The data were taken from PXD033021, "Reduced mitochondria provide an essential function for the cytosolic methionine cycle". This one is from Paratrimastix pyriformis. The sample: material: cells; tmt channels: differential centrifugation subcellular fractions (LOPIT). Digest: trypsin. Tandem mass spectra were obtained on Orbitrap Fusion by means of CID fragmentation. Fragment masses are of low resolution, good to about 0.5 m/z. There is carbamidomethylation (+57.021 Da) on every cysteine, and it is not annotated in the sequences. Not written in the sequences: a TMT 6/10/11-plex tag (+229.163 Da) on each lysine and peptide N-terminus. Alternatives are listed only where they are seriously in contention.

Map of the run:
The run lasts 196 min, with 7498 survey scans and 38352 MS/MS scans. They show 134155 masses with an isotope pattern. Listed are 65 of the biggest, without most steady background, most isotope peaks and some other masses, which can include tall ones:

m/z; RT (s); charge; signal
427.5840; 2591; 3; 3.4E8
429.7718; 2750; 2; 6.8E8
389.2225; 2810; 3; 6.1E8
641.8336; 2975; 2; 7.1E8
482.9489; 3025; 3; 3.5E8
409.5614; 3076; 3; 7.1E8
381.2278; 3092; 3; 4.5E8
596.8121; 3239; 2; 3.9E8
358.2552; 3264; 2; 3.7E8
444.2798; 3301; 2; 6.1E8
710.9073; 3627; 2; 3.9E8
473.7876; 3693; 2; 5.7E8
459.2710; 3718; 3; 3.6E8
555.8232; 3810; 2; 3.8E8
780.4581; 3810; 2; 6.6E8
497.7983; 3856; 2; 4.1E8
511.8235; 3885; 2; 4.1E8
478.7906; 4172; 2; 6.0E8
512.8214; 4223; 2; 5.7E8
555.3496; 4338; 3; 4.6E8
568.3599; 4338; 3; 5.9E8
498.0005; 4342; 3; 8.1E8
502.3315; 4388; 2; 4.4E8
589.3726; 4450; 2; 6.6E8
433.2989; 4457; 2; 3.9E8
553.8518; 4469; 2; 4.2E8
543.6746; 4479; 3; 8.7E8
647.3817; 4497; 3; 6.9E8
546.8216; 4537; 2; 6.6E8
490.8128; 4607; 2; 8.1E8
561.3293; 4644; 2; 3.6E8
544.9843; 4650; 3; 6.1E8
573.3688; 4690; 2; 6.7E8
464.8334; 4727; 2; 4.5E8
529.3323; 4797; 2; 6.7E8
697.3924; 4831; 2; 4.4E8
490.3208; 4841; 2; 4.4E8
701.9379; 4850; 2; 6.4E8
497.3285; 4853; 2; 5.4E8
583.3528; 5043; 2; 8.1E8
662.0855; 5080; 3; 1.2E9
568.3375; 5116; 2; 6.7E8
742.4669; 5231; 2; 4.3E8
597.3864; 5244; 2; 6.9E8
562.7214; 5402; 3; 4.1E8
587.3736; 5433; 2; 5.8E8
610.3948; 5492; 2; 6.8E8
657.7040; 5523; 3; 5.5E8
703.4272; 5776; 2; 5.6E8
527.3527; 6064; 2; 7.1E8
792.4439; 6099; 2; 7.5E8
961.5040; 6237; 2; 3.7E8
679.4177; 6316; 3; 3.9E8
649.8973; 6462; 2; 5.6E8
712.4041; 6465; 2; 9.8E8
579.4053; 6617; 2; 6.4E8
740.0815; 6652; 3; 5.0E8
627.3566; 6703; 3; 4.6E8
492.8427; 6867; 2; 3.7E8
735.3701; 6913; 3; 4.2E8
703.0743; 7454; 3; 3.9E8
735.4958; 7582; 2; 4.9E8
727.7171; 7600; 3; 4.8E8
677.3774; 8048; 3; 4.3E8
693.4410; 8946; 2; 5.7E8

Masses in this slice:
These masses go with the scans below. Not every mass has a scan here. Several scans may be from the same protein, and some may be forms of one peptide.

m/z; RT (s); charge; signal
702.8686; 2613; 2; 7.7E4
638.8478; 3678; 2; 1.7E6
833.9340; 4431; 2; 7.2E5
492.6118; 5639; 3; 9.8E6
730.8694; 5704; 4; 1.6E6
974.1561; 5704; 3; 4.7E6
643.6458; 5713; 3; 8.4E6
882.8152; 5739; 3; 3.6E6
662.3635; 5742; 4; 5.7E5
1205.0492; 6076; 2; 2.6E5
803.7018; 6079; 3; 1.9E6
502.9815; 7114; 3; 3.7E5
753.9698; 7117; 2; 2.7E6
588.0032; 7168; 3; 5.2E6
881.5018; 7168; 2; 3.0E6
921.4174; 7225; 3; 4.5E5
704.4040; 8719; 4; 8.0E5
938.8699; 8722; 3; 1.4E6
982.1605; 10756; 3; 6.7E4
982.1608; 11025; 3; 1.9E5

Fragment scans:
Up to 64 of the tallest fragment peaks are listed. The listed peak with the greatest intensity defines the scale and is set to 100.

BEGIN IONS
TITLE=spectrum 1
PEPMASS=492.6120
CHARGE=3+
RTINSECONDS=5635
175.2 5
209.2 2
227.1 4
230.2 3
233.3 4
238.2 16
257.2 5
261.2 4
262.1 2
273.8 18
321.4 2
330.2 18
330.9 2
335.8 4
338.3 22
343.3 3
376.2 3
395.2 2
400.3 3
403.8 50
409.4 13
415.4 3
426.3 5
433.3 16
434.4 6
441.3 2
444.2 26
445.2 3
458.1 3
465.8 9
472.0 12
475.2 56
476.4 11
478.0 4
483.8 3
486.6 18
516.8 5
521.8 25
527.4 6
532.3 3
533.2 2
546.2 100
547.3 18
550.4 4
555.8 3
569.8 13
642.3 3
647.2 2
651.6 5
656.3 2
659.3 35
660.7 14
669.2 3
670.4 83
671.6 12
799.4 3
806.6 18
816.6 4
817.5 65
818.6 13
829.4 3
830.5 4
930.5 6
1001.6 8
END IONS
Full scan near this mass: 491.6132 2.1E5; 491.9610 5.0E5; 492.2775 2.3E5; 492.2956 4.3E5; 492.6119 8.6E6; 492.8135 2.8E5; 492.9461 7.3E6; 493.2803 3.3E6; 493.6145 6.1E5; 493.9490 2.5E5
Candidate peptides:
1. LTPEFLAHYR (confidence 99%)
Source protein: Eukaryotic translation initiation factor 3 subunit H (PAPYR_3760, A0ABQ8ULH4)
Peak assignments:
- 175.2: y1
- 338.3: y2
- 475.2: y3
- 238.2: y3(2+)
- 546.2: y4
- 273.8: y4(2+)
- 659.3: y5
- 330.2: y5(2+)
- 403.8: y6(2+)
- 516.8: y8(2+)
- 343.3: b1
- 444.2: b2
- 670.4: b4
- 817.5: b5
- 409.4: b5(2+)
- 930.5: b6
- 465.8: b6(2+)
- 1001.6: b7
- 569.8: b8(2+)
- 426.3: b2-H2O
- 799.4: b5-H2O
- 486.6: p-H2O(3+)
- 445.2: b2 13C
- 476.4: y3 13C
- 547.3: y4 13C
- 818.6: b5 13C

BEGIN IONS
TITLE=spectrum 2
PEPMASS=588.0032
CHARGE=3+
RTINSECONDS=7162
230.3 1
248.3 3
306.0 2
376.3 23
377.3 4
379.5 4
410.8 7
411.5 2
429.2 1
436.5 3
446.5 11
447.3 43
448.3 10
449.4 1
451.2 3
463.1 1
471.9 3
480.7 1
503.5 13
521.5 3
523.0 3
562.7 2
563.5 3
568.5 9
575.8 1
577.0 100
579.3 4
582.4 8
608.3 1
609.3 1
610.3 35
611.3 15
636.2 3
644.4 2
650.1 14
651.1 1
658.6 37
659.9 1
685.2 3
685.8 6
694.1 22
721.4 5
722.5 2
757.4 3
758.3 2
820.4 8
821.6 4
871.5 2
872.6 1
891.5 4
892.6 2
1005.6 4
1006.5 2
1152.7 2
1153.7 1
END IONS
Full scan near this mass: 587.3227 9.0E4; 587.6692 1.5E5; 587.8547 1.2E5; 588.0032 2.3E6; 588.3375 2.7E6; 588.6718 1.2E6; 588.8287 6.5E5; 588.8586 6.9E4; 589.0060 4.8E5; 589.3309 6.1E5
Candidate peptides:
1. YQSLVANFYAK (confidence 99%)
Source protein: Eukaryotic translation initiation factor 3 subunit H (PAPYR_3760, A0ABQ8ULH4)
Peak assignments:
- 376.3: y1
- 447.3: y2
- 610.3: y3
- 757.4: y4
- 871.5: y5
- 436.5: y5(2+)
- 471.9: y6(2+)
- 521.5: y7(2+)
- 608.3: b3
- 721.4: b4
- 820.4: b5
- 410.8: b5(2+)
- 891.5: b6
- 446.5: b6(2+)
- 1005.6: b7
- 503.5: b7(2+)
- 1152.7: b8
- 577.0: b8(2+)
- 658.6: b9(2+)
- 694.1: b10(2+)
- 582.4: p-H2O(3+)
- 377.3: y1 13C
- 448.3: y2 13C
- 611.3: y3 13C
- 722.5: b4 13C
- 821.6: b5 13C
- 872.6: y5 13C
- 892.6: b6 13C
- 1006.5: b7 13C
- 1153.7: b8 13C

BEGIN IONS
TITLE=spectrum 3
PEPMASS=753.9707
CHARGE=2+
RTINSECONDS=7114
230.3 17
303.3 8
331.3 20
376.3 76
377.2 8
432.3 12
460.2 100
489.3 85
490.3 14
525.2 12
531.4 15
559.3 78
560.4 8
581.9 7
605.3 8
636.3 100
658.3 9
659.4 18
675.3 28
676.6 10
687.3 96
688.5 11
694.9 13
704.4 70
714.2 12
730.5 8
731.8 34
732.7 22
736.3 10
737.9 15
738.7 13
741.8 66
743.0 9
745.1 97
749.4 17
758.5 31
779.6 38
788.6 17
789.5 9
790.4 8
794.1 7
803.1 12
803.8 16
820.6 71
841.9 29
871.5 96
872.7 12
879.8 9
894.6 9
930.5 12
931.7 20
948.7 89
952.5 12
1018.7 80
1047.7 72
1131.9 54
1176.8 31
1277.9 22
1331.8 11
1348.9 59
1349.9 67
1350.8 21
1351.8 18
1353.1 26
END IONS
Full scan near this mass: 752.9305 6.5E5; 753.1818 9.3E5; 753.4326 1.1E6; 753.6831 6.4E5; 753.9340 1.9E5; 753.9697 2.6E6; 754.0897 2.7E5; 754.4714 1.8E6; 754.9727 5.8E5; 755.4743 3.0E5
Candidate peptides:
1. TEVQALFLK (confidence 99%)
Source protein: Adenylate kinase 2 (PAPYR_5183, A0ABQ8UI60)
Peak assignments:
- 376.3: y1
- 489.3: y2
- 636.3: y3
- 749.4: y4
- 820.6: y5
- 948.7: y6
- 1047.7: y7
- 1176.8: y8
- 331.3: b1
- 460.2: b2
- 559.3: b3
- 687.3: b4
- 758.5: b5
- 871.5: b6
- 1018.7: b7
- 1131.9: b8
- 931.7: y6-NH3
- 303.3: a1
- 432.3: a2
- 531.4: a3
- 730.5: a5
- 745.1: p-H2O(2+)
- 377.2: y1 13C
- 490.3: y2 13C
- 560.4: b3 13C
- 688.5: b4 13C

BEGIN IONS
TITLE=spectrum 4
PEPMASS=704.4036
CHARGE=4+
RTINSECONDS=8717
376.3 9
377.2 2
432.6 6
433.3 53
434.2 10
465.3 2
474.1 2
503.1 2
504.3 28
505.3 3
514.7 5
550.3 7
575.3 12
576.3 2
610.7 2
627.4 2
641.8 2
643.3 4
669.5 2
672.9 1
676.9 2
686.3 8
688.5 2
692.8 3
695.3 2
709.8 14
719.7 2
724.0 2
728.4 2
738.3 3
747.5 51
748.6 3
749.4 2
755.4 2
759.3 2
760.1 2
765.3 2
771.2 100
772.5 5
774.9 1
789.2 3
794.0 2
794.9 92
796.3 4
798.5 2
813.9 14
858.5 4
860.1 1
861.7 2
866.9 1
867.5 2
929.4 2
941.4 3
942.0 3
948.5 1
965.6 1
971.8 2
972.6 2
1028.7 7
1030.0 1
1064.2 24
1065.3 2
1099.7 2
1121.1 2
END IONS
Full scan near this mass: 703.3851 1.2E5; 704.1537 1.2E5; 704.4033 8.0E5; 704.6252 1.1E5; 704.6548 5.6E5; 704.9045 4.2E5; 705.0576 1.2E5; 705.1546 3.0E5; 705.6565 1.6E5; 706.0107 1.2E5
Candidate peptides:
1. LEADAEAVAWNPVHPIIAIAAGK (confidence 99%)
Source protein: Ribosome biogenesis protein BOP1 (PAPYR_6258, A0ABQ8UIA5)
Peak assignments:
- 376.3: y1
- 433.3: y2
- 504.3: y3
- 575.3: y4
- 688.5: y5
- 1099.7: b9
- 798.5: b13(2+)
- 1064.2: b18(2+)
- 377.2: y1 13C
- 434.2: y2 13C
- 505.3: y3 13C
- 576.3: y4 13C

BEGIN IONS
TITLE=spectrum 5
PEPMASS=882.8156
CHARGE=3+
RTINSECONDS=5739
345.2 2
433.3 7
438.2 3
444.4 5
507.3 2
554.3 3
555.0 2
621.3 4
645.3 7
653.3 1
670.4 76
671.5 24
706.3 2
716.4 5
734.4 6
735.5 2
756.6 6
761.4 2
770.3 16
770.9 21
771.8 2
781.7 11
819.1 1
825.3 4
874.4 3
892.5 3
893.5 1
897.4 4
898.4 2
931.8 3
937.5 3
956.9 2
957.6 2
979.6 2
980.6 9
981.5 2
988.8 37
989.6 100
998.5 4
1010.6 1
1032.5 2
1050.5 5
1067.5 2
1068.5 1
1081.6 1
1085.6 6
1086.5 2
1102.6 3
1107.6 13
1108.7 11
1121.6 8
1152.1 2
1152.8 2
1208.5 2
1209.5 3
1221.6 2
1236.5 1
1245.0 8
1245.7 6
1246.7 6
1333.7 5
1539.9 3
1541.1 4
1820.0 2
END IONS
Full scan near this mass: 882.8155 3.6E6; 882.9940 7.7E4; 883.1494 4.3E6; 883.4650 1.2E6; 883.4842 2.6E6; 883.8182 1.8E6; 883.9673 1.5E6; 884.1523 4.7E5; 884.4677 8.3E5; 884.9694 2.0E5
Candidate peptides:
1. NYNIYTSPKPPQDPEVLGR (confidence 99%)
Source protein: Adenylate kinase 2 (PAPYR_5183, A0ABQ8UI60)
Peak assignments:
- 444.4: y4
- 670.4: y6
- 1010.6: y9
- 1107.6: y10
- 554.3: y10(2+)
- 781.7: y12(2+)
- 825.3: y13(2+)
- 507.3: b2
- 621.3: b3
- 734.4: b4
- 897.4: b5
- 998.5: b6
- 1085.6: b7
- 1539.9: b9
- 770.9: b9(2+)
- 931.8: b12(2+)
- 988.8: b13(2+)
- 716.4: b4-H2O
- 980.6: b6-H2O or b13-NH3(2+)
- 671.5: y6 13C
- 735.5: b4 13C
- 898.4: b5 13C
- 1086.5: b7 13C
- 1108.7: y10 13C

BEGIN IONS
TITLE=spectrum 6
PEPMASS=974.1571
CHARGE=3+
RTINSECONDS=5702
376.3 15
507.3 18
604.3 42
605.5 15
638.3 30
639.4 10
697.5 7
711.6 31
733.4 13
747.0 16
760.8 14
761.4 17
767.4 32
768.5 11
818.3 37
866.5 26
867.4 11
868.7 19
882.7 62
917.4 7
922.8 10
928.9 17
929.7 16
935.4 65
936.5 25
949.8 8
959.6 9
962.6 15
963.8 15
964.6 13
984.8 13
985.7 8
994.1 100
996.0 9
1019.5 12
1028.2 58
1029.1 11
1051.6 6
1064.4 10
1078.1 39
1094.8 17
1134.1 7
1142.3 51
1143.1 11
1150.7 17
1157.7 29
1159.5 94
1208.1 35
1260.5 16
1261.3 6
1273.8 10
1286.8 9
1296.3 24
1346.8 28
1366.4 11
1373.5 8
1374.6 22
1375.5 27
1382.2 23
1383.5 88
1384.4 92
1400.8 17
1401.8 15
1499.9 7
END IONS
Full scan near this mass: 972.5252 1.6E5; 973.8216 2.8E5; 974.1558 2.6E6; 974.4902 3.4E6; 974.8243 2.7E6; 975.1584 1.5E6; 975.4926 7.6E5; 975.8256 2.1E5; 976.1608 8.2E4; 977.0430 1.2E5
Candidate peptides:
1. TASDESDEKVNEYQVEMMK (confidence 99%)
Source protein: Eukaryotic translation initiation factor 3 subunit H (PAPYR_3760, A0ABQ8ULH4)
Peak assignments:
- 376.3: y1
- 507.3: y2
- 638.3: y3
- 767.4: y4
- 866.5: y5
- 1157.7: y7
- 1400.8: y9
- 1499.9: y10
- 928.9: y11(2+)
- 1094.8: y14(2+)
- 1159.5: y15(2+)
- 1260.5: y17(2+)
- 604.3: b4
- 733.4: b5
- 935.4: b7
- 1064.4: b8
- 711.6: b9(2+)
- 760.8: b10(2+)
- 818.3: b11(2+)
- 882.7: b12(2+)
- 963.8: b13(2+)
- 1028.2: b14(2+)
- 1142.3: b16(2+)
- 917.4: b7-H2O
- 1286.8: y18-H2O(2+) or y8
- 605.5: b4 13C
- 639.4: y3 13C
- 768.5: y4 13C
- 867.4: y5 13C
- 936.5: b7 13C
- 1401.8: y9 13C

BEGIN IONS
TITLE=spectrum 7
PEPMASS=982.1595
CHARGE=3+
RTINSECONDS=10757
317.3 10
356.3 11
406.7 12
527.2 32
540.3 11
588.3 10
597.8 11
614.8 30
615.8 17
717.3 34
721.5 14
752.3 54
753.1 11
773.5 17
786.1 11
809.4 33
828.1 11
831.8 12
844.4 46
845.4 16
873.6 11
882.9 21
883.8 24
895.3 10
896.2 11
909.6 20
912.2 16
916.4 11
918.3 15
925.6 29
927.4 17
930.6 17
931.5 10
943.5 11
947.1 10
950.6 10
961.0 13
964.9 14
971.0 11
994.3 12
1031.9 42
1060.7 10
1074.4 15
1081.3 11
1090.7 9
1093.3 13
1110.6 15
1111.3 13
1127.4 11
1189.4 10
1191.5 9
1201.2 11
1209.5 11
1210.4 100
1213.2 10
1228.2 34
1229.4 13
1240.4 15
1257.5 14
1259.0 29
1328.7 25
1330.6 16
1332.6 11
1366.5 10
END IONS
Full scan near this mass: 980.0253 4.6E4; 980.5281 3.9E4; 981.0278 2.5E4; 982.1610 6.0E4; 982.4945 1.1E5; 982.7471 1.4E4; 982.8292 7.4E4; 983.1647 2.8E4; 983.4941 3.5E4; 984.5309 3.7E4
Candidate peptides:
1. VN[+0.9840]GNQSIEGVFGAIAFNLDQLGNHAE (confidence 70%)
2. VNGN[+0.9840]QSIEGVFGAIAFNLDQLGNHAE (confidence 15%)
3. anything else (confidence 15%)
Source protein: Adenylate kinase 2 (PAPYR_5183, A0ABQ8UI60)
Peak assignments, taking the likeliest candidate:
- 356.3: y3
- 527.2: y5
- 1110.6: y10
- 1257.5: y11
- 1328.7: y12
- 721.5: y13(2+)
- 943.5: b7
- 752.3: b13(2+)
- 809.4: b14(2+)
- 844.4: b15(2+)
- 918.3: b16(2+)
- 1031.9: b18(2+)
- 925.6: b7-H2O

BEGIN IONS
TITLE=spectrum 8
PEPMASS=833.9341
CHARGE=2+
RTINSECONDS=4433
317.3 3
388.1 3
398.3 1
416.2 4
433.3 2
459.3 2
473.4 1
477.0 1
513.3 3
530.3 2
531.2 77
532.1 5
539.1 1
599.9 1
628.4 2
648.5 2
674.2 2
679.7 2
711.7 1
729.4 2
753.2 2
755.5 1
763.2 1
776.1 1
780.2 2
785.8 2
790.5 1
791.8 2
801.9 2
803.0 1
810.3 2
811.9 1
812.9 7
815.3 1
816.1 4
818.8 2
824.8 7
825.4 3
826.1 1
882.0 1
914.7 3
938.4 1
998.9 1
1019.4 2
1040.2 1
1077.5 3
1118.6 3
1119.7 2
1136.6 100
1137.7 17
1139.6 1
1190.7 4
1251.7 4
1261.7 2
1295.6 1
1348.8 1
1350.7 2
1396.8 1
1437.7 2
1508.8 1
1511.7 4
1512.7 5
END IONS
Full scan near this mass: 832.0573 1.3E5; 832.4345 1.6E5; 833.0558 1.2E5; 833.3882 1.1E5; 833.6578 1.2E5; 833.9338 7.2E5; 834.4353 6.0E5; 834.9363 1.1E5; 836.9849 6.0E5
Candidate peptides:
1. SVDPTGQYIASGSR (confidence 99%)
Source protein: Ribosome biogenesis protein BOP1 (PAPYR_6258, A0ABQ8UIA5)
Peak assignments:
- 1136.6: y11
- 1251.7: y12
- 1350.7: y13
- 317.3: b1
- 416.2: b2
- 531.2: b3
- 914.7: b7
- 1077.5: b8
- 1190.7: b9
- 1261.7: b10
- 459.3: y5-H2O
- 1118.6: y11-H2O
- 513.3: b3-H2O
- 532.1: b3 13C
- 1137.7: y11 13C

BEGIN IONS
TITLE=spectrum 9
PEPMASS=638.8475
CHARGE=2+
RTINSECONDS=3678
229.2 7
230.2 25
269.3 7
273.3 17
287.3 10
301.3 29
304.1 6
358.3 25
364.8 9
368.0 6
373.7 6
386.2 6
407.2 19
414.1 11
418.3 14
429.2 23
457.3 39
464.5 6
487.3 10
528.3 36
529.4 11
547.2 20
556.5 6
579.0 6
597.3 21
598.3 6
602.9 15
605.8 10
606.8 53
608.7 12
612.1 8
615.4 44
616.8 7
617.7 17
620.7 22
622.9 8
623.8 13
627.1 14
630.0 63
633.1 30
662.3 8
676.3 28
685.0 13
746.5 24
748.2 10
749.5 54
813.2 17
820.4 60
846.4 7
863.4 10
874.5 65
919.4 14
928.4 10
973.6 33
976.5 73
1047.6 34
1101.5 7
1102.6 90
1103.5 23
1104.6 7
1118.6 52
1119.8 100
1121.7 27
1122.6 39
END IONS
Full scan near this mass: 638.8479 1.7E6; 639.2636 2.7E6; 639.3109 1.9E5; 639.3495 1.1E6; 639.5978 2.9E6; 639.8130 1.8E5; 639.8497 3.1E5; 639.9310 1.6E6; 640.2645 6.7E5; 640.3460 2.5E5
Candidate peptides:
1. AGVASMQVER (confidence 99%)
Source protein: THH1/TOM1/TOM3 domain-containing protein (PAPYR_3610, A0ABQ8UP50)
Peak assignments:
- 304.1: y2
- 662.3: y5
- 749.5: y6
- 820.4: y7
- 919.4: y8
- 976.5: y9
- 301.3: b1
- 358.3: b2
- 457.3: b3
- 528.3: b4
- 615.4: b5
- 746.5: b6
- 874.5: b7
- 973.6: b8
- 1102.6: b9
- 287.3: y2-NH3
- 386.2: y3-NH3
- 597.3: b5-H2O
- 273.3: a1
- 429.2: a3
- 630.0: p-H2O(2+)
- 529.4: b4 13C
- 598.3: b5-H2O 13C
- 1103.5: b9 13C

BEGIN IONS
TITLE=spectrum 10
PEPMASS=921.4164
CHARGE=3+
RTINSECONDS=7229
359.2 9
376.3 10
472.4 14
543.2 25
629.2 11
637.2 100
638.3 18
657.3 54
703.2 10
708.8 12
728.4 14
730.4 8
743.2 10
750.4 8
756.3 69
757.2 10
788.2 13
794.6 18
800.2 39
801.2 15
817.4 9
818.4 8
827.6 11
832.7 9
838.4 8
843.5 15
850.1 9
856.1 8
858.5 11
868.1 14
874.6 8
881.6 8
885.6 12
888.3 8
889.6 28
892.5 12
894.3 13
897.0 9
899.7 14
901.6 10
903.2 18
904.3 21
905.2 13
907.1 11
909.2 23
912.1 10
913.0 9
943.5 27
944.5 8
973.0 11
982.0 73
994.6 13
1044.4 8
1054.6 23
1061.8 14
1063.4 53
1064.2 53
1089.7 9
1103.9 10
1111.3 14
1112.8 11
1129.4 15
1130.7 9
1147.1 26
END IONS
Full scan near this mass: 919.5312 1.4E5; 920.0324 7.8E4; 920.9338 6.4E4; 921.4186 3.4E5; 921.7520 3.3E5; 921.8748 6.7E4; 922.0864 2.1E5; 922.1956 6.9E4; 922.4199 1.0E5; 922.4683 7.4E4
Candidate peptides:
1. YYSSNVGEEM[+15.9949]DLTDLYPYDSR (confidence 90%)
Source protein: Ribosome biogenesis protein BOP1 (PAPYR_6258, A0ABQ8UIA5)
Peak assignments:
- 637.2: y5
- 800.2: y6
- 1103.9: y19(2+)
- 943.5: b6
- 703.2: b10(2+)
- 982.0: b15(2+)
- 1063.4: b16(2+)
- 973.0: b15-H2O(2+)
- 817.4: y13(2+) or b12(2+)
- 1129.4: y9 or b8
- 638.3: y5 13C
- 801.2: y6 13C
- 944.5: b6 13C

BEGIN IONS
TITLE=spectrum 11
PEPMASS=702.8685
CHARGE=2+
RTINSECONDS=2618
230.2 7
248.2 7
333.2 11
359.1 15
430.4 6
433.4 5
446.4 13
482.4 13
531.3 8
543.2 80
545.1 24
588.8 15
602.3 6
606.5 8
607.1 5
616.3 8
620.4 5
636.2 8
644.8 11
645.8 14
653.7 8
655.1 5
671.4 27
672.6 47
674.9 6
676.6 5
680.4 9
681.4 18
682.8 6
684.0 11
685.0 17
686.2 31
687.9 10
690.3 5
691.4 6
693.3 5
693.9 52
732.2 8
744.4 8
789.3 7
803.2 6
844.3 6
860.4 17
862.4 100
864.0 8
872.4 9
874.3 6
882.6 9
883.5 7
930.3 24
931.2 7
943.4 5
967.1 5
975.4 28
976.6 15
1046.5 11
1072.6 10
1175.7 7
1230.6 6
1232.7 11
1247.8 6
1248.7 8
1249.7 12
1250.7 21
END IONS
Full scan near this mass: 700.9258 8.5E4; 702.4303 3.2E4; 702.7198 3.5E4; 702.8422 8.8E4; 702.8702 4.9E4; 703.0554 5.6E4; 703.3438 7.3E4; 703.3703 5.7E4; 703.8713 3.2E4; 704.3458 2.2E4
Candidate peptides:
1. EATAAAQAEASR (confidence 99%)
Source protein: Pre-mRNA-splicing factor SPF27 (PAPYR_6316, A0ABQ8UFJ7)
Peak assignments:
- 333.2: y3
- 732.2: y7
- 803.2: y8
- 874.3: y9
- 975.4: y10
- 1046.5: y11
- 359.1: b1
- 430.4: b2
- 531.3: b3
- 602.3: b4
- 744.4: b6
- 872.4: b7
- 943.4: b8
- 1072.6: b9
- 1230.6: b11
- 844.3: a7
- 693.9: p-H2O(2+)

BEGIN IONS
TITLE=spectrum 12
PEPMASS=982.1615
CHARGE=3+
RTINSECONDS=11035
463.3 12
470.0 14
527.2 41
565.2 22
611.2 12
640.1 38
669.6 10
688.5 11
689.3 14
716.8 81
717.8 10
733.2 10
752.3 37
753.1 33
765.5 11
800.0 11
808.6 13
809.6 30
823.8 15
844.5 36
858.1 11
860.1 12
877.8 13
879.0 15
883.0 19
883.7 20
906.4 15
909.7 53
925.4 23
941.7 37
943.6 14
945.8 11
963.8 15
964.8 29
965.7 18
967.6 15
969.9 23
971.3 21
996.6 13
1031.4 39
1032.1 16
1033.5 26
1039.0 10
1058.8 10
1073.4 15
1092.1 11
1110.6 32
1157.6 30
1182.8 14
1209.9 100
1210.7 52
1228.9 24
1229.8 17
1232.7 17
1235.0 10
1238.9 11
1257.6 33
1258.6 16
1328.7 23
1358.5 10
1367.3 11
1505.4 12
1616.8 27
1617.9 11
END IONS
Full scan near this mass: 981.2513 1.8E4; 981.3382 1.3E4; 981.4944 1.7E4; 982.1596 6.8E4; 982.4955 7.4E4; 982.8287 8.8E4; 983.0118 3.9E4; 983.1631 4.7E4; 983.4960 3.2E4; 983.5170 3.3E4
Candidate peptides:
1. VN[+0.9840]GNQSIEGVFGAIAFNLDQLGNHAE (confidence 65%)
2. VNGN[+0.9840]QSIEGVFGAIAFNLDQLGNHAE (confidence 10%)
3. VNGNQ[+0.9840]SIEGVFGAIAFNLDQLGNHAE (confidence 5%)
4. anything else (confidence 20%)
Source protein: Adenylate kinase 2 (PAPYR_5183, A0ABQ8UI60)
Peak assignments, taking the likeliest candidate:
- 527.2: y5
- 640.1: y6
- 996.6: y9
- 1110.6: y10
- 1257.6: y11
- 1328.7: y12
- 943.6: b7
- 752.3: b13(2+)
- 1616.8: b14
- 844.5: b15(2+)
- 1031.4: b18(2+)
- 1209.9: b21(2+)
- 925.4: b7-H2O
- 800.0: b14-H2O(2+)
- 1258.6: y11 13C
- 1617.9: b14 13C

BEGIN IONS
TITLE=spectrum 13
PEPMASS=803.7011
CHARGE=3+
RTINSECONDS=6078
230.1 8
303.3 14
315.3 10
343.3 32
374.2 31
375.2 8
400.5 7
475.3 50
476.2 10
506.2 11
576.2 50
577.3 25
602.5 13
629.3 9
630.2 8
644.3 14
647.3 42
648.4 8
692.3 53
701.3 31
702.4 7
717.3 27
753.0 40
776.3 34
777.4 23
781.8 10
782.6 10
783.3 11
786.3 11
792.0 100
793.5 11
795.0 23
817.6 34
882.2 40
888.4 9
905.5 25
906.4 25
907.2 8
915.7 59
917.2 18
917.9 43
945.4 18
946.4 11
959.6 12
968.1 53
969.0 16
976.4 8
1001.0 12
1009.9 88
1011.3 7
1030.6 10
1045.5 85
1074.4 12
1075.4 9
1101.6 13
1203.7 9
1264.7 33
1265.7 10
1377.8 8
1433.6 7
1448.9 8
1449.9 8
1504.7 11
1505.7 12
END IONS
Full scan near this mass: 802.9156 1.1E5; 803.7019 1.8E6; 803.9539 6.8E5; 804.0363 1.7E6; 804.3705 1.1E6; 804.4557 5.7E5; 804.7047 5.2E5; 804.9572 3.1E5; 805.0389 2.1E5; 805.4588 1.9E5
Candidate peptides:
1. IGPFGDEEEDDAEEATTAQR (confidence 99%)
Source protein: Eukaryotic translation initiation factor 3 subunit H (PAPYR_3760, A0ABQ8ULH4)
Peak assignments:
- 303.3: y2
- 374.2: y3
- 475.3: y4
- 576.2: y5
- 647.3: y6
- 776.3: y7
- 905.5: y8
- 976.4: y9
- 343.3: b1
- 644.3: b4
- 701.3: b5
- 945.4: b7
- 1203.7: b9
- 602.5: b9(2+)
- 1433.6: b11
- 717.3: b11(2+)
- 1504.7: b12
- 753.0: b12(2+)
- 817.6: b13(2+)
- 882.2: b14(2+)
- 917.2: b15(2+)
- 968.1: b16(2+)
- 629.3: y6-H2O
- 888.4: y8-NH3
- 1074.4: b8 or y10-NH3
- 375.2: y3 13C
- 476.2: y4 13C
- 577.3: y5 13C
- 648.4: y6 13C
- 702.4: b5 13C
- 946.4: b7 13C
- 1505.7: b12 13C

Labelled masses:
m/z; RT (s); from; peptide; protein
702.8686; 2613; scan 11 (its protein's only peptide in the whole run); EATAAAQAEASR; Pre-mRNA-splicing factor SPF27 (A0ABQ8UFJ7) (rests on one peptide)
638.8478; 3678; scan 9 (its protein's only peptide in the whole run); AGVASMQVER; THH1/TOM1/TOM3 domain-containing protein (A0ABQ8UP50) (rests on one peptide)
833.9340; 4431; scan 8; SVDPTGQYIASGSR; Ribosome biogenesis protein BOP1 (A0ABQ8UIA5)
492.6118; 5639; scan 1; LTPEFLAHYR; Eukaryotic translation initiation factor 3 subunit H (A0ABQ8ULH4)
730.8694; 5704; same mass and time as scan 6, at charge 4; TASDESDEKVNEYQVEMMK; Eukaryotic translation initiation factor 3 subunit H (A0ABQ8ULH4)
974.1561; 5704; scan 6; TASDESDEKVNEYQVEMMK; Eukaryotic translation initiation factor 3 subunit H (A0ABQ8ULH4)
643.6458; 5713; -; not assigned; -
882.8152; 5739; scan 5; NYNIYTSPKPPQDPEVLGR; Adenylate kinase 2 (A0ABQ8UI60)
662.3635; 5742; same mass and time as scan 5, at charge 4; NYNIYTSPKPPQDPEVLGR; Adenylate kinase 2 (A0ABQ8UI60)
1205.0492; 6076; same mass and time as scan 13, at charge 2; IGPFGDEEEDDAEEATTAQR; Eukaryotic translation initiation factor 3 subunit H (A0ABQ8ULH4)
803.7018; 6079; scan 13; IGPFGDEEEDDAEEATTAQR; Eukaryotic translation initiation factor 3 subunit H (A0ABQ8ULH4)
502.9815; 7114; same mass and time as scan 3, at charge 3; TEVQALFLK; Adenylate kinase 2 (A0ABQ8UI60)
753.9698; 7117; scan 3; TEVQALFLK; Adenylate kinase 2 (A0ABQ8UI60)
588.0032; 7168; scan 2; YQSLVANFYAK; Eukaryotic translation initiation factor 3 subunit H (A0ABQ8ULH4)
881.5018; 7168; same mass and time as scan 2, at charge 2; YQSLVANFYAK; Eukaryotic translation initiation factor 3 subunit H (A0ABQ8ULH4)
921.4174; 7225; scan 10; YYSSNVGEEM[+15.9949]DLTDLYPYDSR; Ribosome biogenesis protein BOP1 (A0ABQ8UIA5)
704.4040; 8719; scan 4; LEADAEAVAWNPVHPIIAIAAGK; Ribosome biogenesis protein BOP1 (A0ABQ8UIA5)
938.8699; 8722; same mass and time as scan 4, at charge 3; LEADAEAVAWNPVHPIIAIAAGK; Ribosome biogenesis protein BOP1 (A0ABQ8UIA5)
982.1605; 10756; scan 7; VN[+0.9840]GNQSIEGVFGAIAFNLDQLGNHAE (site uncertain); Adenylate kinase 2 (A0ABQ8UI60)
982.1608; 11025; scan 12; VN[+0.9840]GNQSIEGVFGAIAFNLDQLGNHAE (site uncertain); Adenylate kinase 2 (A0ABQ8UI60)

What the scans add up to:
- Scans 1, 2, 6 and 13: 4 peptides of Eukaryotic translation initiation factor 3 subunit H (PAPYR_3760, A0ABQ8ULH4). These scans cover residues 80-98, 157-166, 262-272 and 357-376 of its 396 residues.
- Scans 3, 5, 7 and 12: 3 peptides of Adenylate kinase 2 (PAPYR_5183, A0ABQ8UI60). These scans cover residues 113-121, 325-343 and 380-405 of its 405 residues.
- Scans 4, 8 and 10: 3 peptides of Ribosome biogenesis protein BOP1 (PAPYR_6258, A0ABQ8UIA5). These scans cover residues 50-70, 253-266 and 286-308 of its 606 residues.